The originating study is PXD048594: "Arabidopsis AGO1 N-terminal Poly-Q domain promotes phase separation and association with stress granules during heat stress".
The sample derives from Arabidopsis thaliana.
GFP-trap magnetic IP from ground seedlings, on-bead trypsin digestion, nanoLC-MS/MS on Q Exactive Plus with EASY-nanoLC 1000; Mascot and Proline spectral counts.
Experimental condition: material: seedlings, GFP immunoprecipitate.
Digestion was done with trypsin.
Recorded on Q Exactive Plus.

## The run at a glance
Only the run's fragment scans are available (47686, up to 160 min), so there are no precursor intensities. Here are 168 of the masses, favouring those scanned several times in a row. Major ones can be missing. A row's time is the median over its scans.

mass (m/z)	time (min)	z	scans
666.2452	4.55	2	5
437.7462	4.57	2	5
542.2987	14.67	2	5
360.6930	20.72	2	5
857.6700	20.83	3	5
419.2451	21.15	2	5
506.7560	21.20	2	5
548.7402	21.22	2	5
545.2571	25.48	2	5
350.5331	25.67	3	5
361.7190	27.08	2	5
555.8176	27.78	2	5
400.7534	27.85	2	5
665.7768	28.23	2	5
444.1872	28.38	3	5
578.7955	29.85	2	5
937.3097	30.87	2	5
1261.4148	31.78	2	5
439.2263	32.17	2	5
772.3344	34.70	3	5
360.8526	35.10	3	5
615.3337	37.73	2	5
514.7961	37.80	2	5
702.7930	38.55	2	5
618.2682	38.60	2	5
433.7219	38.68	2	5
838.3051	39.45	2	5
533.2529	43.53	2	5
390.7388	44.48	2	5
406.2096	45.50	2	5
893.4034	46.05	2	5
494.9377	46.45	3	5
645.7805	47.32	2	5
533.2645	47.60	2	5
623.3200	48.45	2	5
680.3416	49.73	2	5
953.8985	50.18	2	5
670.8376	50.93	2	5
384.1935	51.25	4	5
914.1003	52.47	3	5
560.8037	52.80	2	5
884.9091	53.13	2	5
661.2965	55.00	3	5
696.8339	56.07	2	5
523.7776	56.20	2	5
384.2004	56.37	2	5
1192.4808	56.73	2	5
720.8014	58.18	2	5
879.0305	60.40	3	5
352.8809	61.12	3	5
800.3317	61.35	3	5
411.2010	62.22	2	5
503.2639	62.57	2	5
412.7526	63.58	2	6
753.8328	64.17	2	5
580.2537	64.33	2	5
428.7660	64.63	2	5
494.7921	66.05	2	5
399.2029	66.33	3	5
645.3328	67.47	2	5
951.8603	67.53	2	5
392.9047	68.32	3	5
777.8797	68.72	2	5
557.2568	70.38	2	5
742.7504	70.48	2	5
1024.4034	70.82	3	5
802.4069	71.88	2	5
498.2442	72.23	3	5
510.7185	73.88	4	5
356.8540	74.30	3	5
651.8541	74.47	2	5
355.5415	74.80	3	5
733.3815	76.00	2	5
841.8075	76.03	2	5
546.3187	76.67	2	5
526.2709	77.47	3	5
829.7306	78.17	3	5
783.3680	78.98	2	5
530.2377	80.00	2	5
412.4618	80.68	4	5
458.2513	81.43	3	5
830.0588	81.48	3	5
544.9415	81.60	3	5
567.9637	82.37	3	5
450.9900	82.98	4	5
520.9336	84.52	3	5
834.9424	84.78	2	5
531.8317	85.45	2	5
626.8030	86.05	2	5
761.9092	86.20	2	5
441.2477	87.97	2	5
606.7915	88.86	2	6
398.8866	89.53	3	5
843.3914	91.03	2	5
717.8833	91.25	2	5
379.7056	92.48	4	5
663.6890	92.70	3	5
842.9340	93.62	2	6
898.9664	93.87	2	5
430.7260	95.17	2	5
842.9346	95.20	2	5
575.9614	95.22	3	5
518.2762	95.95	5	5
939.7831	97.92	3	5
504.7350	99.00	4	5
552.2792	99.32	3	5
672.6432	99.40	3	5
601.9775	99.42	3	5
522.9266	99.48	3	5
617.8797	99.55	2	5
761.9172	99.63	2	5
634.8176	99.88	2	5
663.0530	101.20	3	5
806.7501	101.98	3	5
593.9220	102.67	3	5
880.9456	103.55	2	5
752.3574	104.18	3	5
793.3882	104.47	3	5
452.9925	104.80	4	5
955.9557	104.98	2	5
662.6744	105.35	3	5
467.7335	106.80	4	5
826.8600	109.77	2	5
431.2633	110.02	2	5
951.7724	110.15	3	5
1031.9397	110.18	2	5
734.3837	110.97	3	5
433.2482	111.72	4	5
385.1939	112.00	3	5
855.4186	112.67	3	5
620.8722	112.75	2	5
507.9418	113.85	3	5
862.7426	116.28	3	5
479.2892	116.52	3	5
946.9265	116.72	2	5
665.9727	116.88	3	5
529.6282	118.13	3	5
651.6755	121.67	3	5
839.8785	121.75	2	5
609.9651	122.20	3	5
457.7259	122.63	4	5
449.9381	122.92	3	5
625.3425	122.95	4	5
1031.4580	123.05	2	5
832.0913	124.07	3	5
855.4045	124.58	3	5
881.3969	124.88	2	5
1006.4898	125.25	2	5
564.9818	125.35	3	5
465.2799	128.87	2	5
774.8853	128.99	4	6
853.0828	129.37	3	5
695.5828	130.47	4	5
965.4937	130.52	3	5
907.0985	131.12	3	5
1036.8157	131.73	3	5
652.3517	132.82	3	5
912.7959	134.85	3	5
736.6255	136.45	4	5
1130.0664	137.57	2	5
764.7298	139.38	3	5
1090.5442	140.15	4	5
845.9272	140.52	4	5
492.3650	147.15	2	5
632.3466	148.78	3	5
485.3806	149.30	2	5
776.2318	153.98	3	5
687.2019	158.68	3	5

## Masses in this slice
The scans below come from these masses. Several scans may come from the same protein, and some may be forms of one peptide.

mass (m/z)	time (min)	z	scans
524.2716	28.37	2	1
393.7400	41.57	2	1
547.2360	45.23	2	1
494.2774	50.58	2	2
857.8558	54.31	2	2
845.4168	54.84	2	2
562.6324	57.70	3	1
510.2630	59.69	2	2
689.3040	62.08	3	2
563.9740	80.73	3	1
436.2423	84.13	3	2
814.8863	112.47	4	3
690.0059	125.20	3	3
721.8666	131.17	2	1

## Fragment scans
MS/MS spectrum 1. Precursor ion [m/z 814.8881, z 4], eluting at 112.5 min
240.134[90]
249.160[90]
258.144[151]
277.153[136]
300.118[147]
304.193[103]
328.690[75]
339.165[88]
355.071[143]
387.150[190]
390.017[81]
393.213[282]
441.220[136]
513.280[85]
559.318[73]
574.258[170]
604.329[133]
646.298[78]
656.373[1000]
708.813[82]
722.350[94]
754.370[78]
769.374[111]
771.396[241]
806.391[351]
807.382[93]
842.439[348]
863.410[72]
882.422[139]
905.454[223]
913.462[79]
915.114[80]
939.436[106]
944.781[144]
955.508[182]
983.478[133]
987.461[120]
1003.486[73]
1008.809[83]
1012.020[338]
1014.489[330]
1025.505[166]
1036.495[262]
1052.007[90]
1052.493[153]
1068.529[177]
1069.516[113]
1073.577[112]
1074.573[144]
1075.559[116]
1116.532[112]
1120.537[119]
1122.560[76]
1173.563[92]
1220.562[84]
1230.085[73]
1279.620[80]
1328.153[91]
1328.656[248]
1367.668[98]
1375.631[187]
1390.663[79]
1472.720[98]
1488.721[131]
Best match: SQPSDSPVNLEHSQLTEENKMVSDTNLEK
Match confidence: 0.90
Fragment ions:
240.134[90] <none>
249.160[90] <none>
258.144[151] <y2-H2O+>
277.153[136] <none>
300.118[147] <int PSD>
304.193[103] <none>
328.690[75] <none>
339.165[88] <none>
355.071[143] <none>
387.150[190] <int PSDS>
390.017[81] <none>
393.213[282] <none>
441.220[136] <none>
513.280[85] <none>
559.318[73] <none>
574.258[170] <none>
604.329[133] <y5+>
646.298[78] <b12++>
656.373[1000] <none>
708.813[82] <none>
722.350[94] <none>
754.370[78] <none>
769.374[111] <none>
771.396[241] <none>
806.391[351] <y7+>
807.382[93] <none>
842.439[348] <none>
863.410[72] <none>
882.422[139] <none>
905.454[223] <y8+>
913.462[79] <none>
915.114[80] <none>
939.436[106] <none>
944.781[144] <none>
955.508[182] <none>
983.478[133] <y17++>
987.461[120] <none>
1003.486[73] <none>
1008.809[83] <none>
1012.020[338] <none>
1014.489[330] <y27+++>
1025.505[166] <b10+>
1036.495[262] <y9+>
1052.007[90] <y18++>
1052.493[153] <none>
1068.529[177] <none>
1069.516[113] <none>
1073.577[112] <none>
1074.573[144] <none>
1075.559[116] <none>
1116.532[112] <y19++>
1120.537[119] <none>
1122.560[76] <none>
1173.563[92] <none>
1220.562[84] <none>
1230.085[73] <y21++>
1279.620[80] <y22++>
1328.153[91] <y23++>
1328.656[248] <y23++ M+1>
1367.668[98] <none>
1375.631[187] <none>
1390.663[79] <y12-NH3+>
1472.720[98] <y26++>
1488.721[131] <none>

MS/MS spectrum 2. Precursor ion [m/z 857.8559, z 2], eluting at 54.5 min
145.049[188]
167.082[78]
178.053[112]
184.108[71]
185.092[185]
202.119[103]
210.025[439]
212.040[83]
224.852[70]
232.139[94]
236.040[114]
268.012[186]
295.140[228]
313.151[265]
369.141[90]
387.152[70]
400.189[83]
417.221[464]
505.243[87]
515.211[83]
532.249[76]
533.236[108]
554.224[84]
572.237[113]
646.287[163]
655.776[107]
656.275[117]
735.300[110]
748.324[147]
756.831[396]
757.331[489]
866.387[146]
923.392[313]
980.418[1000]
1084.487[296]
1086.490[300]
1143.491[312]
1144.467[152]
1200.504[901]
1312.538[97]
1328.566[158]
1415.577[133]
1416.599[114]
Best match: SDPSQGYGGGYNDGQGR
Match confidence: 0.99
Fragment ions:
145.049[188] <none>
167.082[78] <int PS-H2O>
178.053[112] <none>
184.108[71] <none>
185.092[185] <int PS>
202.119[103] <none>
210.025[439] <none>
212.040[83] <none>
224.852[70] <none>
232.139[94] <y2+>
236.040[114] <none>
268.012[186] <none>
295.140[228] <int PSQ-H2O>
313.151[265] <int PSQ>
369.141[90] <b4-H2O+>
387.152[70] <b4+>
400.189[83] <y4-NH3+>
417.221[464] <y4+>
505.243[87] <none>
515.211[83] <b5+>
532.249[76] <y5+>
533.236[108] <int PSQGY>
554.224[84] <b6-H2O+>
572.237[113] <b6+>
646.287[163] <y6+>
655.776[107] <y13-H2O++>
656.275[117] <y13-NH3++>
735.300[110] <b7+>
748.324[147] <y15-NH3++>
756.831[396] <y15++>
757.331[489] <y15++ M+1>
866.387[146] <y8+>
923.392[313] <y9+>
980.418[1000] <y10+>
1084.487[296] <none>
1086.490[300] <none>
1143.491[312] <y11+>
1144.467[152] <none>
1200.504[901] <y12+>
1312.538[97] <none>
1328.566[158] <y13+>
1415.577[133] <y14+>
1416.599[114] <none>

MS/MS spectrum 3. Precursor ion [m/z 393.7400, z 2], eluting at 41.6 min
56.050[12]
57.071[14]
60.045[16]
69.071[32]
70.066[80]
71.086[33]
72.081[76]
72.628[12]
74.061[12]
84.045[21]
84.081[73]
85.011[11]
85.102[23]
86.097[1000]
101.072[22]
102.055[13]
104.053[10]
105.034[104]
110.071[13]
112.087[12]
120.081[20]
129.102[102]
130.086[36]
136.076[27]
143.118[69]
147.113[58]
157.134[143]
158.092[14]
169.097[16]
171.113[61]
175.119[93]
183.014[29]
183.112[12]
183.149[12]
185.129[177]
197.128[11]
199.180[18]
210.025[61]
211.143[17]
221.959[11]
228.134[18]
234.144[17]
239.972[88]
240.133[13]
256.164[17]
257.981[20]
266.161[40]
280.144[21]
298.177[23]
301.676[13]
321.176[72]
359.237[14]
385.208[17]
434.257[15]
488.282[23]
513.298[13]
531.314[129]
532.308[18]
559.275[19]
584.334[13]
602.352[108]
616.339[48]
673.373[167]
Best match: IAAPLSSK
Match confidence: 0.99
Fragment ions:
56.050[12] <none>
57.071[14] <none>
60.045[16] <imm S>
69.071[32] <none>
70.066[80] <imm P>
71.086[33] <none>
72.081[76] <none>
72.628[12] <none>
74.061[12] <none>
84.045[21] <none>
84.081[73] <imm K-NH3>
85.011[11] <none>
85.102[23] <none>
86.097[1000] <imm L/I>
101.072[22] <none>
102.055[13] <none>
104.053[10] <none>
105.034[104] <none>
110.071[13] <none>
112.087[12] <none>
120.081[20] <none>
129.102[102] <y1-H2O+>
130.086[36] <y1-NH3+>
136.076[27] <none>
143.118[69] <none>
147.113[58] <y1+>
157.134[143] <a2+>
158.092[14] <none>
169.097[16] <int AP>
171.113[61] <none>
175.119[93] <none>
183.014[29] <none>
183.112[12] <none>
183.149[12] <int PL-CO>
185.129[177] <b2+>
197.128[11] <none>
199.180[18] <none>
210.025[61] <none>
211.143[17] <int PL>
221.959[11] <none>
228.134[18] <none>
234.144[17] <y2+>
239.972[88] <none>
240.133[13] <int AAP>
256.164[17] <b3+>
257.981[20] <none>
266.161[40] <y5++>
280.144[21] <none>
298.177[23] <int PLS>
301.676[13] <y6++>
321.176[72] <y3+>
359.237[14] <none>
385.208[17] <int PLSS>
434.257[15] <y4+>
488.282[23] <none>
513.298[13] <y5-H2O+>
531.314[129] <y5+>
532.308[18] <none>
559.275[19] <none>
584.334[13] <y6-H2O+>
602.352[108] <y6+>
616.339[48] <none>
673.373[167] <none>

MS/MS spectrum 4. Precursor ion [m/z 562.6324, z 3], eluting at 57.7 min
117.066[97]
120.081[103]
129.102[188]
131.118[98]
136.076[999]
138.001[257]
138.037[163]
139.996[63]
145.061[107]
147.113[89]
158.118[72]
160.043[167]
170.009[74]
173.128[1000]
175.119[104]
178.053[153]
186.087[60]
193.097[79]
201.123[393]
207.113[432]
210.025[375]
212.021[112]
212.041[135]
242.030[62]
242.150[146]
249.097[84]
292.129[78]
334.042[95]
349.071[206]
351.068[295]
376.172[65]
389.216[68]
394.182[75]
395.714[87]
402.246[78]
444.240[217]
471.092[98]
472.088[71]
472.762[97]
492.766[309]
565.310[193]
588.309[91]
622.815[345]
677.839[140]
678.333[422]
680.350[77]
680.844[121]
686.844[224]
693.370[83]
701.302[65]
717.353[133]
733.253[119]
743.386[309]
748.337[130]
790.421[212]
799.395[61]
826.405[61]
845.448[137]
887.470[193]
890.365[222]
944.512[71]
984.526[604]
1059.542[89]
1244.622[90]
Best match: SLIQGQDVKEAQNQK
Match confidence: 0.99
Fragment ions:
117.066[97] <none>
120.081[103] <none>
129.102[188] <y1-H2O+>
131.118[98] <none>
136.076[999] <none>
138.001[257] <none>
138.037[163] <none>
139.996[63] <none>
145.061[107] <none>
147.113[89] <y1+>
158.118[72] <none>
160.043[167] <none>
170.009[74] <none>
173.128[1000] <a2+>
175.119[104] <none>
178.053[153] <none>
186.087[60] <none>
193.097[79] <none>
201.123[393] <b2+>
207.113[432] <none>
210.025[375] <none>
212.021[112] <none>
212.041[135] <none>
242.030[62] <none>
242.150[146] <none>
249.097[84] <none>
292.129[78] <none>
334.042[95] <none>
349.071[206] <none>
351.068[295] <none>
376.172[65] <none>
389.216[68] <y3+>
394.182[75] <none>
395.714[87] <none>
402.246[78] <none>
444.240[217] <none>
471.092[98] <none>
472.088[71] <none>
472.762[97] <y8++>
492.766[309] <none>
565.310[193] <none>
588.309[91] <y5+>
622.815[345] <y11++>
677.839[140] <y12-H2O++>
678.333[422] <y12-NH3++>
680.350[77] <none>
680.844[121] <none>
686.844[224] <y12++>
693.370[83] <none>
701.302[65] <none>
717.353[133] <y6+>
733.253[119] <none>
743.386[309] <y13++>
748.337[130] <none>
790.421[212] <none>
799.395[61] <none>
826.405[61] <none>
845.448[137] <y7+>
887.470[193] <none>
890.365[222] <none>
944.512[71] <y8+>
984.526[604] <none>
1059.542[89] <y9+>
1244.622[90] <y11+>

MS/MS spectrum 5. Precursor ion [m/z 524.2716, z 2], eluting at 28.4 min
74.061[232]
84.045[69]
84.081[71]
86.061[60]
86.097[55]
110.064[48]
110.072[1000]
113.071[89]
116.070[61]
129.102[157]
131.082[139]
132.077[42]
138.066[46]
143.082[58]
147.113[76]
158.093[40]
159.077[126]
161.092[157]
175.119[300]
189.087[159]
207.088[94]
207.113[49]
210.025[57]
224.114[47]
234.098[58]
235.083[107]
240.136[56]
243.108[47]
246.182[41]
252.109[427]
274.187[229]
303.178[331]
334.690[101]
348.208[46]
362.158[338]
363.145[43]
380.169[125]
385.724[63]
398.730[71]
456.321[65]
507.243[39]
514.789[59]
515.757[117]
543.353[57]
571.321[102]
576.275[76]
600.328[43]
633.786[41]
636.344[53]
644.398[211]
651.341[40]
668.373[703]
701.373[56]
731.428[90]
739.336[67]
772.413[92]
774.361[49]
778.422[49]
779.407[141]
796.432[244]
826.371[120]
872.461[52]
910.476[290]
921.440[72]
Best match: HNQPPAEVR
Match confidence: 0.99
Fragment ions:
74.061[232] <none>
84.045[69] <imm E-H2O>
84.081[71] <none>
86.061[60] <none>
86.097[55] <none>
110.064[48] <none>
110.072[1000] <imm H>
113.071[89] <none>
116.070[61] <none>
129.102[157] <none>
131.082[139] <none>
132.077[42] <none>
138.066[46] <none>
143.082[58] <none>
147.113[76] <none>
158.093[40] <y1-NH3+>
159.077[126] <none>
161.092[157] <none>
175.119[300] <y1+>
189.087[159] <none>
207.088[94] <none>
207.113[49] <none>
210.025[57] <none>
224.114[47] <a2+>
234.098[58] <b2-H2O+>
235.083[107] <b2-NH3+>
240.136[56] <none>
243.108[47] <int NQ>
246.182[41] <none>
252.109[427] <b2+>
274.187[229] <y2+>
303.178[331] <none>
334.690[101] <y6++>
348.208[46] <none>
362.158[338] <b3-H2O+>
363.145[43] <b3-NH3+>
380.169[125] <b3+>
385.724[63] <none>
398.730[71] <none>
456.321[65] <none>
507.243[39] <none>
514.789[59] <none>
515.757[117] <parent-NH3++>
543.353[57] <none>
571.321[102] <y5+>
576.275[76] <none>
600.328[43] <none>
633.786[41] <none>
636.344[53] <none>
644.398[211] <none>
651.341[40] <y6-NH3+>
668.373[703] <y6+>
701.373[56] <none>
731.428[90] <none>
739.336[67] <none>
772.413[92] <none>
774.361[49] <b7+>
778.422[49] <y7-H2O+>
779.407[141] <y7-NH3+>
796.432[244] <y7+>
826.371[120] <none>
872.461[52] <none>
910.476[290] <y8+>
921.440[72] <none>

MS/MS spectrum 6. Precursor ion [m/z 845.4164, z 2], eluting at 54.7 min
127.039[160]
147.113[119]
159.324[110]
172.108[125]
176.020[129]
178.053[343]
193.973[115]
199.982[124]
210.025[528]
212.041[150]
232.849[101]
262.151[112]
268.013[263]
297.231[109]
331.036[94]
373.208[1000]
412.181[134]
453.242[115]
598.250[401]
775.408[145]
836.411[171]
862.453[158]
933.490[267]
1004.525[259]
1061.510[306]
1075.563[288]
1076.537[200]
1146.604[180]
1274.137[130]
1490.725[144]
Best match: QATENAAAASSTTIPEK
Match confidence: 0.99
Fragment ions:
127.039[160] <none>
147.113[119] <y1+>
159.324[110] <none>
172.108[125] <a2+>
176.020[129] <none>
178.053[343] <none>
193.973[115] <none>
199.982[124] <none>
210.025[528] <none>
212.041[150] <none>
232.849[101] <none>
262.151[112] <none>
268.013[263] <none>
297.231[109] <none>
331.036[94] <none>
373.208[1000] <y3+>
412.181[134] <b4-H2O+>
453.242[115] <none>
598.250[401] <b6-NH3+>
775.408[145] <none>
836.411[171] <parent-H2O++>
862.453[158] <y8+>
933.490[267] <y9+>
1004.525[259] <y10+>
1061.510[306] <none>
1075.563[288] <y11+>
1076.537[200] <none>
1146.604[180] <y12+>
1274.137[130] <none>
1490.725[144] <y15+>

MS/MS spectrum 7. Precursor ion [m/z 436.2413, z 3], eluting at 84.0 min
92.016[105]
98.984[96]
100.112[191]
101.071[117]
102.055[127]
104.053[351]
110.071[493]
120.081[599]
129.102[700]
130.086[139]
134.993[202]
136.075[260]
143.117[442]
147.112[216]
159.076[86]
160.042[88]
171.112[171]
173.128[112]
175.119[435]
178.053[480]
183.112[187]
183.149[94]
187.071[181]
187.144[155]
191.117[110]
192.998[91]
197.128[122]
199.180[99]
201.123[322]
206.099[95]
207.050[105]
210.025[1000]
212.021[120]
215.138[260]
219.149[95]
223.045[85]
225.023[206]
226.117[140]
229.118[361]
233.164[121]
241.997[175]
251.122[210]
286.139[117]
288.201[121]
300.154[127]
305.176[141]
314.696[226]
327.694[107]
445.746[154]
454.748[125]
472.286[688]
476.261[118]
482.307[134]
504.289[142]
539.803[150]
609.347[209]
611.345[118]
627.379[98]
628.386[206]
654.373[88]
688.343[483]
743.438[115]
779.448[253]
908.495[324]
Best match: LDAVEGLHPSIR
Match confidence: 0.99
Fragment ions:
92.016[105] <none>
98.984[96] <none>
100.112[191] <none>
101.071[117] <none>
102.055[127] <imm E>
104.053[351] <none>
110.071[493] <imm H>
120.081[599] <none>
129.102[700] <none>
130.086[139] <none>
134.993[202] <none>
136.075[260] <none>
143.117[442] <none>
147.112[216] <none>
159.076[86] <none>
160.042[88] <none>
171.112[171] <none>
173.128[112] <none>
175.119[435] <y1+>
178.053[480] <none>
183.112[187] <none>
183.149[94] <none>
187.071[181] <none>
187.144[155] <none>
191.117[110] <none>
192.998[91] <none>
197.128[122] <none>
199.180[99] <none>
201.123[322] <a2+>
206.099[95] <none>
207.050[105] <none>
210.025[1000] <none>
212.021[120] <none>
215.138[260] <none>
219.149[95] <none>
223.045[85] <none>
225.023[206] <none>
226.117[140] <none>
229.118[361] <b2+>
233.164[121] <none>
241.997[175] <none>
251.122[210] <none>
286.139[117] <int DAV>
288.201[121] <y2+>
300.154[127] <b3+>
305.176[141] <y5++>
314.696[226] <none>
327.694[107] <none>
445.746[154] <y8-H2O++>
454.748[125] <y8++>
472.286[688] <y4+>
476.261[118] <none>
482.307[134] <none>
504.289[142] <y9++>
539.803[150] <y10++>
609.347[209] <y5+>
611.345[118] <none>
627.379[98] <none>
628.386[206] <none>
654.373[88] <none>
688.343[483] <none>
743.438[115] <none>
779.448[253] <y7+>
908.495[324] <y8+>

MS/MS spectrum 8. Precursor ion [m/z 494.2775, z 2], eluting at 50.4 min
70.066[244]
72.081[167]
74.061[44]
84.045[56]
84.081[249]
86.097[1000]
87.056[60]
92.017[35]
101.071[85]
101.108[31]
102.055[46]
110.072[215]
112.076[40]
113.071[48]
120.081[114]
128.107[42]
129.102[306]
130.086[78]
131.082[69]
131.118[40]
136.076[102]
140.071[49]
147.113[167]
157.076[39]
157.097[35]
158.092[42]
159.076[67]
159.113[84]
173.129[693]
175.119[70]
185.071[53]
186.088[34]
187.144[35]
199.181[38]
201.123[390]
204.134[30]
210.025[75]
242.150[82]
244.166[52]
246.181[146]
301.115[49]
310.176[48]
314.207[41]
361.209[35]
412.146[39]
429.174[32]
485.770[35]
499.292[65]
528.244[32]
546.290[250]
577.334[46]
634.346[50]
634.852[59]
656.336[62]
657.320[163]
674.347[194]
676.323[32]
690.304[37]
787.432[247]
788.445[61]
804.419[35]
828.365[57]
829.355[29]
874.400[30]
Relative to scan 4, the neutral mass is about 698.33 Da lighter. Recurring here: that scan's b2+ and y1+. Shifted by that mass: that scan's y8+ to 246.181 (y2+ here), y9+ to 361.209 (y3+ here), y11+ to 546.290 (y5+ here).
Best match: SLIQGQDVK
Match confidence: 0.99
Fragment ions:
70.066[244] <none>
72.081[167] <imm V>
74.061[44] <none>
84.045[56] <imm Q-NH3>
84.081[249] <imm K-NH3>
86.097[1000] <imm L/I>
87.056[60] <none>
92.017[35] <none>
101.071[85] <imm Q>
101.108[31] <imm K>
102.055[46] <none>
110.072[215] <none>
112.076[40] <none>
113.071[48] <none>
120.081[114] <none>
128.107[42] <none>
129.102[306] <y1-H2O+>
130.086[78] <y1-NH3+>
131.082[69] <none>
131.118[40] <none>
136.076[102] <none>
140.071[49] <none>
147.113[167] <y1+>
157.076[39] <none>
157.097[35] <none>
158.092[42] <int QG-CO>
159.076[67] <none>
159.113[84] <none>
173.129[693] <a2+>
175.119[70] <none>
185.071[53] <none>
186.088[34] <int QG>
187.144[35] <none>
199.181[38] <none>
201.123[390] <b2+>
204.134[30] <none>
210.025[75] <none>
242.150[82] <int IQ>
244.166[52] <none>
246.181[146] <y2+>
301.115[49] <int GQD>
310.176[48] <none>
314.207[41] <b3+>
361.209[35] <y3+>
412.146[39] <none>
429.174[32] <int QGQD>
485.770[35] <none>
499.292[65] <b5+>
528.244[32] <none>
546.290[250] <y5+>
577.334[46] <none>
634.346[50] <none>
634.852[59] <none>
656.336[62] <y6-H2O+>
657.320[163] <y6-NH3+>
674.347[194] <y6+>
676.323[32] <none>
690.304[37] <none>
787.432[247] <y7+>
788.445[61] <none>
804.419[35] <none>
828.365[57] <none>
829.355[29] <none>
874.400[30] <none>

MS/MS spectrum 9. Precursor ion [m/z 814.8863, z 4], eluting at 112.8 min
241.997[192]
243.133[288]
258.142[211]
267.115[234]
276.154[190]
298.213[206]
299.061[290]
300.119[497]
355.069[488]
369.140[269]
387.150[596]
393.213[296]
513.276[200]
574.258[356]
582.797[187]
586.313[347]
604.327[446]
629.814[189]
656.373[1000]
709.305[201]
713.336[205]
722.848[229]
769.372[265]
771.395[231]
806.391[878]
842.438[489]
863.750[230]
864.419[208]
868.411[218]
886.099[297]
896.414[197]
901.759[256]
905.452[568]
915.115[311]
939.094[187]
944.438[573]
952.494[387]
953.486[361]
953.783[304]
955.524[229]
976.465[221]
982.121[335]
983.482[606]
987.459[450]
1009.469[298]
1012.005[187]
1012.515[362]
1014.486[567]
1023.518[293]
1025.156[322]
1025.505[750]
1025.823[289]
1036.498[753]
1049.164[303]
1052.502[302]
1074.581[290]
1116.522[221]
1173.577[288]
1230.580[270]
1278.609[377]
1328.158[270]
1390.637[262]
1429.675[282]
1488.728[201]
The same precursor as scan 1 and at about the same time. Recurring here: scan 1's y5+, y7+, y8+, y9+, y17++, y19++, y23++ and y27+++.
Best match: SQPSDSPVNLEHSQLTEENKMVSDTNLEK
Match confidence: 0.90
Fragment ions:
241.997[192] <none>
243.133[288] <none>
258.142[211] <y2-H2O+>
267.115[234] <none>
276.154[190] <y2+>
298.213[206] <none>
299.061[290] <none>
300.119[497] <int PSD>
355.069[488] <none>
369.140[269] <none>
387.150[596] <int PSDS>
393.213[296] <none>
513.276[200] <none>
574.258[356] <none>
582.797[187] <y10++>
586.313[347] <y5-H2O+>
604.327[446] <y5+>
629.814[189] <none>
656.373[1000] <none>
709.305[201] <none>
713.336[205] <none>
722.848[229] <none>
769.372[265] <none>
771.395[231] <none>
806.391[878] <y7+>
842.438[489] <none>
863.750[230] <none>
864.419[208] <none>
868.411[218] <none>
886.099[297] <none>
896.414[197] <none>
901.759[256] <none>
905.452[568] <y8+>
915.115[311] <none>
939.094[187] <none>
944.438[573] <none>
952.494[387] <none>
953.486[361] <none>
953.783[304] <none>
955.524[229] <none>
976.465[221] <none>
982.121[335] <y26+++>
983.482[606] <y17++>
987.459[450] <none>
1009.469[298] <none>
1012.005[187] <none>
1012.515[362] <none>
1014.486[567] <y27+++>
1023.518[293] <none>
1025.156[322] <none>
1025.505[750] <b10+>
1025.823[289] <none>
1036.498[753] <y9+>
1049.164[303] <none>
1052.502[302] <none>
1074.581[290] <none>
1116.522[221] <y19++>
1173.577[288] <none>
1230.580[270] <none>
1278.609[377] <none>
1328.158[270] <y23++>
1390.637[262] <y12-NH3+>
1429.675[282] <none>
1488.728[201] <none>

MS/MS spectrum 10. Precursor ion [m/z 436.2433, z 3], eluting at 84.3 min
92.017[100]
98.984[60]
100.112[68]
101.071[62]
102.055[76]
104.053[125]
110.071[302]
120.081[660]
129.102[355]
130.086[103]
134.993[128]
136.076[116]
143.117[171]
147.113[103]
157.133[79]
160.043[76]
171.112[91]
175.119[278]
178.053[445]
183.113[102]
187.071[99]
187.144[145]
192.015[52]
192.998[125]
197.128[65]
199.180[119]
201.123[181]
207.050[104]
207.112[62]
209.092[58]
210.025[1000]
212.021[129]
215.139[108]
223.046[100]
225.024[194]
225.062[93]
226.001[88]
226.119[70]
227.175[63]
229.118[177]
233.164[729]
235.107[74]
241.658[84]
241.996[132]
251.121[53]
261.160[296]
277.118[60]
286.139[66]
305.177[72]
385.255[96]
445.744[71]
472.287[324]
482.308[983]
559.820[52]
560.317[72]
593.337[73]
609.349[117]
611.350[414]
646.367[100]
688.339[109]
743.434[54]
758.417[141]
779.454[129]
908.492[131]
Same precursor as scan 7 and at about the same time. The peaks in common include scan 7's b2+, y1+, y4+, y5+, y5++, y7+ and y8+.
Best match: LDAVEGLHPSIR
Match confidence: 0.99
Fragment ions:
92.017[100] <none>
98.984[60] <none>
100.112[68] <none>
101.071[62] <none>
102.055[76] <imm E>
104.053[125] <none>
110.071[302] <imm H>
120.081[660] <none>
129.102[355] <none>
130.086[103] <none>
134.993[128] <none>
136.076[116] <none>
143.117[171] <none>
147.113[103] <none>
157.133[79] <none>
160.043[76] <none>
171.112[91] <none>
175.119[278] <y1+>
178.053[445] <none>
183.113[102] <none>
187.071[99] <none>
187.144[145] <none>
192.015[52] <none>
192.998[125] <none>
197.128[65] <none>
199.180[119] <none>
201.123[181] <a2+>
207.050[104] <none>
207.112[62] <none>
209.092[58] <none>
210.025[1000] <none>
212.021[129] <none>
215.139[108] <none>
223.046[100] <none>
225.024[194] <none>
225.062[93] <none>
226.001[88] <none>
226.119[70] <none>
227.175[63] <none>
229.118[177] <b2+>
233.164[729] <none>
235.107[74] <none>
241.658[84] <none>
241.996[132] <none>
251.121[53] <none>
261.160[296] <none>
277.118[60] <none>
286.139[66] <none>
305.177[72] <y5++>
385.255[96] <none>
445.744[71] <y8-H2O++>
472.287[324] <y4+>
482.308[983] <none>
559.820[52] <none>
560.317[72] <none>
593.337[73] <none>
609.349[117] <y5+>
611.350[414] <none>
646.367[100] <none>
688.339[109] <none>
743.434[54] <none>
758.417[141] <none>
779.454[129] <y7+>
908.492[131] <y8+>
Apparently also in the isolation window: LFEPPLR/2 at m/z 436.26, with b2+ 261.160, y3+ 385.255, y4+ 482.308, y5+ 611.350, y6+ 758.417

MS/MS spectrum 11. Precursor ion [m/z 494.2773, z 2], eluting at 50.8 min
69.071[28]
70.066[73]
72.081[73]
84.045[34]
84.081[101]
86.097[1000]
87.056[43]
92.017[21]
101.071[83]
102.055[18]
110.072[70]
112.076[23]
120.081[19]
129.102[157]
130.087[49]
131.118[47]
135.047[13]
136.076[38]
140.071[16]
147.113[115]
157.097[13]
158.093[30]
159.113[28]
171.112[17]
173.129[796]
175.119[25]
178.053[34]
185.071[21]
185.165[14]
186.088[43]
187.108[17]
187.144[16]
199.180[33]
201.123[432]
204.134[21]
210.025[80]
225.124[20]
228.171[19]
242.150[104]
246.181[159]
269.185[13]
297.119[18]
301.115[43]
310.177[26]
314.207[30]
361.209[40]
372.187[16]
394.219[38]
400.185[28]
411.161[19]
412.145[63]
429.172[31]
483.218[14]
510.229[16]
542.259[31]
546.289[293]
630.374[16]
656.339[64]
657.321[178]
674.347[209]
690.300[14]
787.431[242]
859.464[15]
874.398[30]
The same precursor as scan 8 and at about the same time. The peaks in common include that scan's b2+, b3+, y1+, y2+, y3+, y5+, y6+ and y7+.
Best match: SLIQGQDVK
Match confidence: 0.99
Fragment ions:
69.071[28] <none>
70.066[73] <none>
72.081[73] <imm V>
84.045[34] <imm Q-NH3>
84.081[101] <imm K-NH3>
86.097[1000] <imm L/I>
87.056[43] <none>
92.017[21] <none>
101.071[83] <imm Q>
102.055[18] <none>
110.072[70] <none>
112.076[23] <none>
120.081[19] <none>
129.102[157] <y1-H2O+>
130.087[49] <y1-NH3+>
131.118[47] <none>
135.047[13] <none>
136.076[38] <none>
140.071[16] <none>
147.113[115] <y1+>
157.097[13] <none>
158.093[30] <int QG-CO>
159.113[28] <none>
171.112[17] <none>
173.129[796] <a2+>
175.119[25] <none>
178.053[34] <none>
185.071[21] <none>
185.165[14] <none>
186.088[43] <int QG>
187.108[17] <none>
187.144[16] <none>
199.180[33] <none>
201.123[432] <b2+>
204.134[21] <none>
210.025[80] <none>
225.124[20] <none>
228.171[19] <y2-H2O+>
242.150[104] <int IQ>
246.181[159] <y2+>
269.185[13] <none>
297.119[18] <none>
301.115[43] <int GQD>
310.177[26] <none>
314.207[30] <b3+>
361.209[40] <y3+>
372.187[16] <none>
394.219[38] <y7++>
400.185[28] <int GQDV>
411.161[19] <none>
412.145[63] <none>
429.172[31] <int QGQD>
483.218[14] <none>
510.229[16] <none>
542.259[31] <none>
546.289[293] <y5+>
630.374[16] <none>
656.339[64] <y6-H2O+>
657.321[178] <y6-NH3+>
674.347[209] <y6+>
690.300[14] <none>
787.431[242] <y7+>
859.464[15] <none>
874.398[30] <none>

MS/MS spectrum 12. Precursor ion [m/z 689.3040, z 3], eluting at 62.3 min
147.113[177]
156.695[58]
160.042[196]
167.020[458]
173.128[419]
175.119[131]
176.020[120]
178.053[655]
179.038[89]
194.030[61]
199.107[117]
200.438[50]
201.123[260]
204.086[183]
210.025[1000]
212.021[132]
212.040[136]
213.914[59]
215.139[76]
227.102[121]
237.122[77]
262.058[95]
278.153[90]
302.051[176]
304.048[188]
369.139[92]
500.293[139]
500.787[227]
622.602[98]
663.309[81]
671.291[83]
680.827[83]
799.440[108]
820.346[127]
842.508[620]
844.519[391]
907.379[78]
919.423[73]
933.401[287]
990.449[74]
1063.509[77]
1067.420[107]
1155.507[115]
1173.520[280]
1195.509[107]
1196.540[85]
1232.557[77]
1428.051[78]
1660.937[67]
Best match: TVPEAC[+57.0215]NVKC[+57.0215]EDANAEMK
Match confidence: 0.90
Fragment ions:
147.113[177] <y1+>
156.695[58] <none>
160.042[196] <none>
167.020[458] <none>
173.128[419] <a2+>
175.119[131] <none>
176.020[120] <none>
178.053[655] <none>
179.038[89] <none>
194.030[61] <none>
199.107[117] <none>
200.438[50] <none>
201.123[260] <b2+>
204.086[183] <none>
210.025[1000] <none>
212.021[132] <none>
212.040[136] <none>
213.914[59] <none>
215.139[76] <none>
227.102[121] <none>
237.122[77] <none>
262.058[95] <none>
278.153[90] <y2+>
302.051[176] <none>
304.048[188] <none>
369.139[92] <none>
500.293[139] <none>
500.787[227] <none>
622.602[98] <y16+++>
663.309[81] <y6+>
671.291[83] <none>
680.827[83] <none>
799.440[108] <none>
820.346[127] <y14++>
842.508[620] <none>
844.519[391] <none>
907.379[78] <y8+>
919.423[73] <none>
933.401[287] <y16++>
990.449[74] <none>
1063.509[77] <none>
1067.420[107] <y9+>
1155.507[115] <none>
1173.520[280] <none>
1195.509[107] <y10+>
1196.540[85] <none>
1232.557[77] <none>
1428.051[78] <none>
1660.937[67] <none>

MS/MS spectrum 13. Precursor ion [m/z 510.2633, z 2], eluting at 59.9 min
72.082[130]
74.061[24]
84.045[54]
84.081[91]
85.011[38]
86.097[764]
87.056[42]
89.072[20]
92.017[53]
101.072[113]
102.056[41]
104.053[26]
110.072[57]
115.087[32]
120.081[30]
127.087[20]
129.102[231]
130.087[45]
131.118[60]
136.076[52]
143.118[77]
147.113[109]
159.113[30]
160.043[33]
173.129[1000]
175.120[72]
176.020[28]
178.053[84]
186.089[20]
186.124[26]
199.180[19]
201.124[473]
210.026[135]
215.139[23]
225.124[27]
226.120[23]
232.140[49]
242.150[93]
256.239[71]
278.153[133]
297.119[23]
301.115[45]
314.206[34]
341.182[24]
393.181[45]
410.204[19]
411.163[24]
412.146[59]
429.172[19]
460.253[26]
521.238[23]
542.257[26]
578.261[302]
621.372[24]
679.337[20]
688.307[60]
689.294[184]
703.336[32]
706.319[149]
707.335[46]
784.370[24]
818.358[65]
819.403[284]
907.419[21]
Best match: SLLQGQDMK
Match confidence: 0.99
Fragment ions:
72.082[130] <none>
74.061[24] <none>
84.045[54] <imm Q-NH3>
84.081[91] <imm K-NH3>
85.011[38] <none>
86.097[764] <imm L/I>
87.056[42] <none>
89.072[20] <none>
92.017[53] <none>
101.072[113] <imm Q>
102.056[41] <none>
104.053[26] <imm M>
110.072[57] <none>
115.087[32] <none>
120.081[30] <none>
127.087[20] <none>
129.102[231] <y1-H2O+>
130.087[45] <y1-NH3+>
131.118[60] <none>
136.076[52] <none>
143.118[77] <none>
147.113[109] <y1+>
159.113[30] <none>
160.043[33] <none>
173.129[1000] <a2+>
175.120[72] <none>
176.020[28] <none>
178.053[84] <none>
186.089[20] <int QG>
186.124[26] <none>
199.180[19] <none>
201.124[473] <b2+>
210.026[135] <none>
215.139[23] <none>
225.124[27] <none>
226.120[23] <none>
232.140[49] <none>
242.150[93] <int LQ>
256.239[71] <none>
278.153[133] <y2+>
297.119[23] <none>
301.115[45] <int GQD>
314.206[34] <b3+>
341.182[24] <none>
393.181[45] <y3+>
410.204[19] <y7++>
411.163[24] <none>
412.146[59] <none>
429.172[19] <int QGQD>
460.253[26] <none>
521.238[23] <y4+>
542.257[26] <none>
578.261[302] <y5+>
621.372[24] <none>
679.337[20] <none>
688.307[60] <y6-H2O+>
689.294[184] <y6-NH3+>
703.336[32] <none>
706.319[149] <y6+>
707.335[46] <none>
784.370[24] <none>
818.358[65] <none>
819.403[284] <y7+>
907.419[21] <none>

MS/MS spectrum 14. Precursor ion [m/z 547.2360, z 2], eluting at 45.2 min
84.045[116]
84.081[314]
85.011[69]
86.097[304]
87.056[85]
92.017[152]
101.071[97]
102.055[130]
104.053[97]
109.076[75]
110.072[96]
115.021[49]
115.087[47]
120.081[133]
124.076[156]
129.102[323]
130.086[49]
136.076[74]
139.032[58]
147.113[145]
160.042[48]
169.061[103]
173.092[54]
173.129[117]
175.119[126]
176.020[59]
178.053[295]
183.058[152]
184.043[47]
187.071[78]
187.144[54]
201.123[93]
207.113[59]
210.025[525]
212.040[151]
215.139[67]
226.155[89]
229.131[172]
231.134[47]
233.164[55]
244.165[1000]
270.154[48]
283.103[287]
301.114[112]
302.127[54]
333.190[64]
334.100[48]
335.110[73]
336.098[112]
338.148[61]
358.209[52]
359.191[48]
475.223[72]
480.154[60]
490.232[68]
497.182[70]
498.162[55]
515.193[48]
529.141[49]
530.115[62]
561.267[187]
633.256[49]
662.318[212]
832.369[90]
Best match: EGNMTAMDPK
Match confidence: 0.99
Fragment ions:
84.045[116] <imm E-H2O>
84.081[314] <imm K-NH3>
85.011[69] <none>
86.097[304] <none>
87.056[85] <imm N>
92.017[152] <none>
101.071[97] <none>
102.055[130] <a1+>
104.053[97] <imm M>
109.076[75] <none>
110.072[96] <none>
115.021[49] <none>
115.087[47] <none>
120.081[133] <none>
124.076[156] <none>
129.102[323] <y1-H2O+>
130.086[49] <y1-NH3+>
136.076[74] <none>
139.032[58] <none>
147.113[145] <y1+>
160.042[48] <none>
169.061[103] <b2-H2O+>
173.092[54] <none>
173.129[117] <none>
175.119[126] <none>
176.020[59] <none>
178.053[295] <none>
183.058[152] <none>
184.043[47] <none>
187.071[78] <b2+>
187.144[54] <none>
201.123[93] <none>
207.113[59] <none>
210.025[525] <none>
212.040[151] <none>
215.139[67] <none>
226.155[89] <y2-H2O+>
229.131[172] <none>
231.134[47] <none>
233.164[55] <none>
244.165[1000] <y2+>
270.154[48] <none>
283.103[287] <b3-H2O+>
301.114[112] <b3+>
302.127[54] <none>
333.190[64] <none>
334.100[48] <none>
335.110[73] <none>
336.098[112] <none>
338.148[61] <none>
358.209[52] <none>
359.191[48] <y3+>
475.223[72] <none>
480.154[60] <none>
490.232[68] <y4+>
497.182[70] <none>
498.162[55] <none>
515.193[48] <b5-H2O+>
529.141[49] <none>
530.115[62] <none>
561.267[187] <y5+>
633.256[49] <none>
662.318[212] <y6+>
832.369[90] <none>

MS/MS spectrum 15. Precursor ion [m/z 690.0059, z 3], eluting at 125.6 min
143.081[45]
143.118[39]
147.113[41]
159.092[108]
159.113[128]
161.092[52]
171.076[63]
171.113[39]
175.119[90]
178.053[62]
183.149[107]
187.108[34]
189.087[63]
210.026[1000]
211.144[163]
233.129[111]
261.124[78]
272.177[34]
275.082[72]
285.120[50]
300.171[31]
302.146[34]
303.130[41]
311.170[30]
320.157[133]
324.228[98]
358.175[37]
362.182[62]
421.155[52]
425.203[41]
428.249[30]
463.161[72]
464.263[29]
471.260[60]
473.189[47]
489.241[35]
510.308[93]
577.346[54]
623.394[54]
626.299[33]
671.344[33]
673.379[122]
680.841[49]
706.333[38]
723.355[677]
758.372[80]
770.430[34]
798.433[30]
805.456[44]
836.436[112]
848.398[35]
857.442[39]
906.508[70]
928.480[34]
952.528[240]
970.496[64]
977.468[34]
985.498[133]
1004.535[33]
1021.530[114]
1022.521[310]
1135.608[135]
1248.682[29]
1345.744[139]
Best match: STNC[+57.0215]PYPIIWIPHENAR
Match confidence: 0.99
Fragment ions:
143.081[45] <none>
143.118[39] <none>
147.113[41] <none>
159.092[108] <imm W>
159.113[128] <none>
161.092[52] <a2+>
171.076[63] <b2-H2O+>
171.113[39] <none>
175.119[90] <y1+>
178.053[62] <none>
183.149[107] <none>
187.108[34] <none>
189.087[63] <b2+>
210.026[1000] <none>
211.144[163] <none>
233.129[111] <none>
261.124[78] <none>
272.177[34] <none>
275.082[72] <none>
285.120[50] <b3-H2O+>
300.171[31] <none>
302.146[34] <none>
303.130[41] <b3+>
311.170[30] <none>
320.157[133] <none>
324.228[98] <int PII>
358.175[37] <int PYP>
362.182[62] <y6++>
421.155[52] <int C[+57.0215]PY>
425.203[41] <none>
428.249[30] <none>
463.161[72] <b4+>
464.263[29] <none>
471.260[60] <int PYPI>
473.189[47] <none>
489.241[35] <y4+>
510.308[93] <int PIIW>
577.346[54] <none>
623.394[54] <int PIIWI>
626.299[33] <y5+>
671.344[33] <none>
673.379[122] <y11++>
680.841[49] <none>
706.333[38] <y6-NH3+>
723.355[677] <y6+>
758.372[80] <none>
770.430[34] <none>
798.433[30] <none>
805.456[44] <none>
836.436[112] <y7+>
848.398[35] <none>
857.442[39] <none>
906.508[70] <none>
928.480[34] <none>
952.528[240] <none>
970.496[64] <none>
977.468[34] <none>
985.498[133] <none>
1004.535[33] <none>
1021.530[114] <none>
1022.521[310] <y8+>
1135.608[135] <y9+>
1248.682[29] <y10+>
1345.744[139] <y11+>

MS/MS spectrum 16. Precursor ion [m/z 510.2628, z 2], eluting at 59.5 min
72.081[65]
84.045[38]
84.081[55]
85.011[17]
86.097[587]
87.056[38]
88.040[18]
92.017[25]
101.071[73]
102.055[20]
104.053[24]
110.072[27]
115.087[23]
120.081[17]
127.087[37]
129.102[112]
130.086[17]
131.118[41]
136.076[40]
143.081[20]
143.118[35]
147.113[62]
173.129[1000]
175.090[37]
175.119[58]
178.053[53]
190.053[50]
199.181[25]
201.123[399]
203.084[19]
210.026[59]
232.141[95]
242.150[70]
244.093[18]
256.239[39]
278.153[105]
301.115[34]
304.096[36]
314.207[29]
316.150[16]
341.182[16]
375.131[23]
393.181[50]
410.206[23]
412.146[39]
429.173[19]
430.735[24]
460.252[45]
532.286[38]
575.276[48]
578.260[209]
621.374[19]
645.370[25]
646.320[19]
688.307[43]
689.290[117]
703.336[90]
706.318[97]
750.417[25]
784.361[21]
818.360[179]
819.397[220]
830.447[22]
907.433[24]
Same precursor as scan 13 and at about the same time. Recurring here: that scan's b3+, y1+, y2+, y3+, y5+, y6+, y7+ and y7++.
Best match: SLLQGQDMK
Match confidence: 0.99
Fragment ions:
72.081[65] <none>
84.045[38] <imm Q-NH3>
84.081[55] <imm K-NH3>
85.011[17] <none>
86.097[587] <imm L/I>
87.056[38] <none>
88.040[18] <imm D>
92.017[25] <none>
101.071[73] <imm Q>
102.055[20] <none>
104.053[24] <imm M>
110.072[27] <none>
115.087[23] <none>
120.081[17] <none>
127.087[37] <none>
129.102[112] <y1-H2O+>
130.086[17] <y1-NH3+>
131.118[41] <none>
136.076[40] <none>
143.081[20] <none>
143.118[35] <none>
147.113[62] <y1+>
173.129[1000] <a2+>
175.090[37] <none>
175.119[58] <none>
178.053[53] <none>
190.053[50] <none>
199.181[25] <none>
201.123[399] <b2+>
203.084[19] <none>
210.026[59] <none>
232.141[95] <none>
242.150[70] <int LQ>
244.093[18] <int QD>
256.239[39] <none>
278.153[105] <y2+>
301.115[34] <int GQD>
304.096[36] <none>
314.207[29] <b3+>
316.150[16] <none>
341.182[16] <none>
375.131[23] <int QDM>
393.181[50] <y3+>
410.206[23] <y7++>
412.146[39] <none>
429.173[19] <int QGQD>
430.735[24] <none>
460.252[45] <none>
532.286[38] <none>
575.276[48] <none>
578.260[209] <y5+>
621.374[19] <none>
645.370[25] <none>
646.320[19] <none>
688.307[43] <y6-H2O+>
689.290[117] <y6-NH3+>
703.336[90] <none>
706.318[97] <y6+>
750.417[25] <none>
784.361[21] <none>
818.360[179] <none>
819.397[220] <y7+>
830.447[22] <none>
907.433[24] <none>

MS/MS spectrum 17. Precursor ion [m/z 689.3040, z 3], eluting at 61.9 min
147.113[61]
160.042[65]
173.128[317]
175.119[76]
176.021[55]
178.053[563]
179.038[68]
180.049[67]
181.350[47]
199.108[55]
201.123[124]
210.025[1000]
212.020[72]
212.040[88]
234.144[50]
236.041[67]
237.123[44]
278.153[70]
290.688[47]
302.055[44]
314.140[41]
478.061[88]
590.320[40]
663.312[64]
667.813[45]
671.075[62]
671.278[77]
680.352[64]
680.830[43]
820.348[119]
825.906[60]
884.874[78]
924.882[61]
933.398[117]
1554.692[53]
Same precursor as scan 12 and at about the same time. Recurring here: scan 12's b2+, y1+, y2+, y6+, y14++ and y16++.
Best match: TVPEAC[+57.0215]NVKC[+57.0215]EDANAEMK
Match confidence: 0.90
Fragment ions:
147.113[61] <y1+>
160.042[65] <none>
173.128[317] <a2+>
175.119[76] <none>
176.021[55] <none>
178.053[563] <none>
179.038[68] <none>
180.049[67] <none>
181.350[47] <none>
199.108[55] <none>
201.123[124] <b2+>
210.025[1000] <none>
212.020[72] <none>
212.040[88] <none>
234.144[50] <none>
236.041[67] <none>
237.123[44] <none>
278.153[70] <y2+>
290.688[47] <none>
302.055[44] <none>
314.140[41] <none>
478.061[88] <none>
590.320[40] <none>
663.312[64] <y6+>
667.813[45] <none>
671.075[62] <none>
671.278[77] <int PEAC[+57.0215]NV>
680.352[64] <none>
680.830[43] <none>
820.348[119] <y14++>
825.906[60] <none>
884.874[78] <y15++>
924.882[61] <y16-NH3++>
933.398[117] <y16++>
1554.692[53] <none>

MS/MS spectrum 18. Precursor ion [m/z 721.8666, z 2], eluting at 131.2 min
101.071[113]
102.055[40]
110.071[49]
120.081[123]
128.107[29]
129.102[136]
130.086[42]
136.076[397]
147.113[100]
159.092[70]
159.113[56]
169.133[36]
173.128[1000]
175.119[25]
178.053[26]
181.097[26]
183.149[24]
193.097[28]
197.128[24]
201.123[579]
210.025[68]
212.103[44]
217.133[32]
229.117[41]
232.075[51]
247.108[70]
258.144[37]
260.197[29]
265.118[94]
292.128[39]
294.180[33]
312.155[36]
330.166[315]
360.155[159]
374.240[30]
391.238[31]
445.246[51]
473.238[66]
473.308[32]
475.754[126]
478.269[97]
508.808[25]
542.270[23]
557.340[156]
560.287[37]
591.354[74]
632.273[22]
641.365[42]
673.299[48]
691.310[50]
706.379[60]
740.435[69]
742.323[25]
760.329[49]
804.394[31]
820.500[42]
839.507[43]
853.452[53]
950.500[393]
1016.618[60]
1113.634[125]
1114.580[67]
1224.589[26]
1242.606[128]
Best match: TVEYPFDISMIK
Match confidence: 0.99
Fragment ions:
101.071[113] <none>
102.055[40] <imm E>
110.071[49] <none>
120.081[123] <imm F>
128.107[29] <none>
129.102[136] <y1-H2O+>
130.086[42] <y1-NH3+>
136.076[397] <imm Y>
147.113[100] <y1+>
159.092[70] <none>
159.113[56] <none>
169.133[36] <none>
173.128[1000] <a2+>
175.119[25] <none>
178.053[26] <none>
181.097[26] <none>
183.149[24] <none>
193.097[28] <none>
197.128[24] <none>
201.123[579] <b2+>
210.025[68] <none>
212.103[44] <none>
217.133[32] <none>
229.117[41] <int VE>
232.075[51] <none>
247.108[70] <none>
258.144[37] <none>
260.197[29] <y2+>
265.118[94] <none>
292.128[39] <none>
294.180[33] <none>
312.155[36] <b3-H2O+>
330.166[315] <b3+>
360.155[159] <int PFD>
374.240[30] <none>
391.238[31] <y3+>
445.246[51] <int ISMI>
473.238[66] <int PFDI>
473.308[32] <none>
475.754[126] <y8++>
478.269[97] <y4+>
508.808[25] <none>
542.270[23] <none>
557.340[156] <none>
560.287[37] <none>
591.354[74] <y5+>
632.273[22] <none>
641.365[42] <none>
673.299[48] <none>
691.310[50] <int PFDISM>
706.379[60] <y6+>
740.435[69] <none>
742.323[25] <none>
760.329[49] <none>
804.394[31] <none>
820.500[42] <none>
839.507[43] <none>
853.452[53] <y7+>
950.500[393] <y8+>
1016.618[60] <none>
1113.634[125] <none>
1114.580[67] <none>
1224.589[26] <y10-H2O+>
1242.606[128] <y10+>
Apparently also in the isolation window: AC[+57.0215]ASLEAGYQPPVTFVVVQK/3 at m/z 722.04, with b2+ 232.075, y3+ 374.240, y4+ 473.308, b6+ 632.273, b8+ 760.329, y9+ 1016.618

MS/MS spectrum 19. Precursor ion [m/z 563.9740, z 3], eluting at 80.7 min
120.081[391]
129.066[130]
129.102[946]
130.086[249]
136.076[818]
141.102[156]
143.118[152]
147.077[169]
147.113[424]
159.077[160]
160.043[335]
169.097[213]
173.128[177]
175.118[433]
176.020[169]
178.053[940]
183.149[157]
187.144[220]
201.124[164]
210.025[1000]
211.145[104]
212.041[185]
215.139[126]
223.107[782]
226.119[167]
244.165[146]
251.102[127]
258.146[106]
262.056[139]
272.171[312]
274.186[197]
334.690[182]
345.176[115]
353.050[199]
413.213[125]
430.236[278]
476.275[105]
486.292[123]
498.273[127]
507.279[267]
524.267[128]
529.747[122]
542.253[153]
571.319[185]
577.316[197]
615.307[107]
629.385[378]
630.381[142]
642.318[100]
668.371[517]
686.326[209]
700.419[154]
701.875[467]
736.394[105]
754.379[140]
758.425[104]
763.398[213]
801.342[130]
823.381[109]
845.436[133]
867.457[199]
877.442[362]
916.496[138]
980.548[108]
Against scan 5, the neutral mass is about 642.37 Da heavier. Recurring here: scan 5's y1+, y2+, y5+, y6+ and y6++.
Best match: SSLGLGKHNQPPAEVR
Match confidence: 0.99
Fragment ions:
120.081[391] <none>
129.066[130] <none>
129.102[946] <none>
130.086[249] <none>
136.076[818] <none>
141.102[156] <none>
143.118[152] <none>
147.077[169] <a2+>
147.113[424] <none>
159.077[160] <none>
160.043[335] <none>
169.097[213] <none>
173.128[177] <none>
175.118[433] <y1+>
176.020[169] <none>
178.053[940] <none>
183.149[157] <none>
187.144[220] <none>
201.124[164] <none>
210.025[1000] <none>
211.145[104] <none>
212.041[185] <none>
215.139[126] <none>
223.107[782] <none>
226.119[167] <none>
244.165[146] <none>
251.102[127] <none>
258.146[106] <none>
262.056[139] <none>
272.171[312] <none>
274.186[197] <y2+>
334.690[182] <y6++>
345.176[115] <b4+>
353.050[199] <none>
413.213[125] <none>
430.236[278] <none>
476.275[105] <none>
486.292[123] <none>
498.273[127] <none>
507.279[267] <none>
524.267[128] <y9++>
529.747[122] <none>
542.253[153] <none>
571.319[185] <y5+>
577.316[197] <none>
615.307[107] <none>
629.385[378] <none>
630.381[142] <none>
642.318[100] <none>
668.371[517] <y6+>
686.326[209] <none>
700.419[154] <none>
701.875[467] <y13++>
736.394[105] <none>
754.379[140] <none>
758.425[104] <y14++>
763.398[213] <none>
801.342[130] <none>
823.381[109] <none>
845.436[133] <none>
867.457[199] <none>
877.442[362] <b9-NH3+>
916.496[138] <none>
980.548[108] <none>

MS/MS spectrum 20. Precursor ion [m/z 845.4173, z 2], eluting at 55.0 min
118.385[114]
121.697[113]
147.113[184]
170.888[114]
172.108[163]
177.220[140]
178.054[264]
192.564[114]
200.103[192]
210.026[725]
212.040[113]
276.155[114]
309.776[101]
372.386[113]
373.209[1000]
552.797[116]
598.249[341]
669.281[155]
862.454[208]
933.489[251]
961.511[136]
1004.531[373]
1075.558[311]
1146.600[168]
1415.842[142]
The same precursor as scan 6 and at about the same time. Shared peaks include scan 6's y1+, y3+, y8+, y9+, y10+, y11+ and y12+.
Best match: QATENAAAASSTTIPEK
Match confidence: 0.99
Fragment ions:
118.385[114] <none>
121.697[113] <none>
147.113[184] <y1+>
170.888[114] <none>
172.108[163] <a2+>
177.220[140] <none>
178.054[264] <none>
192.564[114] <none>
200.103[192] <b2+>
210.026[725] <none>
212.040[113] <none>
276.155[114] <y2+>
309.776[101] <none>
372.386[113] <none>
373.209[1000] <y3+>
552.797[116] <none>
598.249[341] <b6-NH3+>
669.281[155] <b7-NH3+>
862.454[208] <y8+>
933.489[251] <y9+>
961.511[136] <none>
1004.531[373] <y10+>
1075.558[311] <y11+>
1146.600[168] <y12+>
1415.842[142] <none>

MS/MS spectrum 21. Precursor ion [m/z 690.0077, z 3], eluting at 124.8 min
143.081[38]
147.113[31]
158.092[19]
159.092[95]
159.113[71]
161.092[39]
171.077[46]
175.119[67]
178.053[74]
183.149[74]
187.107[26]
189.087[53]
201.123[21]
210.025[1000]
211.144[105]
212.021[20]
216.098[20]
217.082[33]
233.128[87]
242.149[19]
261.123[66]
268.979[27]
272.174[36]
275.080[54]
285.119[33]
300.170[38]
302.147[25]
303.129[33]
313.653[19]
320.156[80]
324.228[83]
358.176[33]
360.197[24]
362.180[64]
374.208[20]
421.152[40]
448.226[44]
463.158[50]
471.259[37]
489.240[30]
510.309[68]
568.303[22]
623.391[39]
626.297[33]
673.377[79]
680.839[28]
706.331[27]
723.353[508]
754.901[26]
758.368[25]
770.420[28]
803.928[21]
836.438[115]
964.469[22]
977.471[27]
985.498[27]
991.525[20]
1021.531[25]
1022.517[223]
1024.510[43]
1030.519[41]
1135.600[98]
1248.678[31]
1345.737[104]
The same precursor as scan 15. The peaks in common include that scan's y6+, y6++, y7+, y8+, y9+, y10+, y11+ and y11++.
Best match: STNC[+57.0215]PYPIIWIPHENAR
Match confidence: 0.99
Fragment ions:
143.081[38] <none>
147.113[31] <none>
158.092[19] <y1-NH3+>
159.092[95] <imm W>
159.113[71] <none>
161.092[39] <a2+>
171.077[46] <b2-H2O+>
175.119[67] <y1+>
178.053[74] <none>
183.149[74] <int PI-CO>
187.107[26] <none>
189.087[53] <b2+>
201.123[21] <none>
210.025[1000] <none>
211.144[105] <int PI>
212.021[20] <none>
216.098[20] <int TN>
217.082[33] <none>
233.128[87] <int PY-CO>
242.149[19] <none>
261.123[66] <int PY>
268.979[27] <none>
272.174[36] <int IW-CO>
275.080[54] <int NC[+57.0215]>
285.119[33] <b3-H2O+>
300.170[38] <int IW>
302.147[25] <none>
303.129[33] <b3+>
313.653[19] <y5++>
320.156[80] <none>
324.228[83] <int PII>
358.176[33] <int PYP>
360.197[24] <y3+>
362.180[64] <y6++>
374.208[20] <int YPI>
421.152[40] <int C[+57.0215]PY>
448.226[44] <none>
463.158[50] <b4+>
471.259[37] <int PYPI>
489.240[30] <y4+>
510.309[68] <int PIIW>
568.303[22] <y9++>
623.391[39] <int PIIWI>
626.297[33] <y5+>
673.377[79] <y11++>
680.839[28] <none>
706.331[27] <y6-NH3+>
723.353[508] <y6+>
754.901[26] <y12++>
758.368[25] <none>
770.420[28] <int PYPIIW>
803.928[21] <none>
836.438[115] <y7+>
964.469[22] <none>
977.471[27] <none>
985.498[27] <none>
991.525[20] <none>
1021.531[25] <none>
1022.517[223] <y8+>
1024.510[43] <none>
1030.519[41] <none>
1135.600[98] <y9+>
1248.678[31] <y10+>
1345.737[104] <y11+>

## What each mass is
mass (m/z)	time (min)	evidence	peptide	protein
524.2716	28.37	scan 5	HNQPPAEVR	BAG6
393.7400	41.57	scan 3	IAAPLSSK	BAG6
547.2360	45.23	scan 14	EGNMTAMDPK	BAG6
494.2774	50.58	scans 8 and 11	SLIQGQDVK	BAG6
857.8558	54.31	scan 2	SDPSQGYGGGYNDGQGR	RNP1
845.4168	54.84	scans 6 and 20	QATENAAAASSTTIPEK	BAG6
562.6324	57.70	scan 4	SLIQGQDVKEAQNQK	BAG6
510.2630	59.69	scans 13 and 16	SLLQGQDMK	BAG6
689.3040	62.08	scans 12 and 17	TVPEAC[+57.0215]NVKC[+57.0215]EDANAEMK	BAG6
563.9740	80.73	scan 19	SSLGLGKHNQPPAEVR	BAG6
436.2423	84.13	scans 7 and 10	LDAVEGLHPSIR	BAG6
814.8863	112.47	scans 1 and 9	SQPSDSPVNLEHSQLTEENKMVSDTNLEK	BAG6
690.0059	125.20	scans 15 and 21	STNC[+57.0215]PYPIIWIPHENAR	BAG6
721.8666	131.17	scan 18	TVEYPFDISMIK	BAG6

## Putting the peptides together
- Scans 1, 3, 4, 5, 6, 7, 8, 9, 10, 11, 12, 13, 14, 15, 16, 17, 18, 19, 20 and 21: 13 peptides of BAG family molecular chaperone regulator 6 (BAG6, O82345). These scans cover residues 145-161, 167-182, 237-245, 293-319, 488-495, 501-518, 640-651, 691-719, 763-779 and 898-907 of its 1043 residues.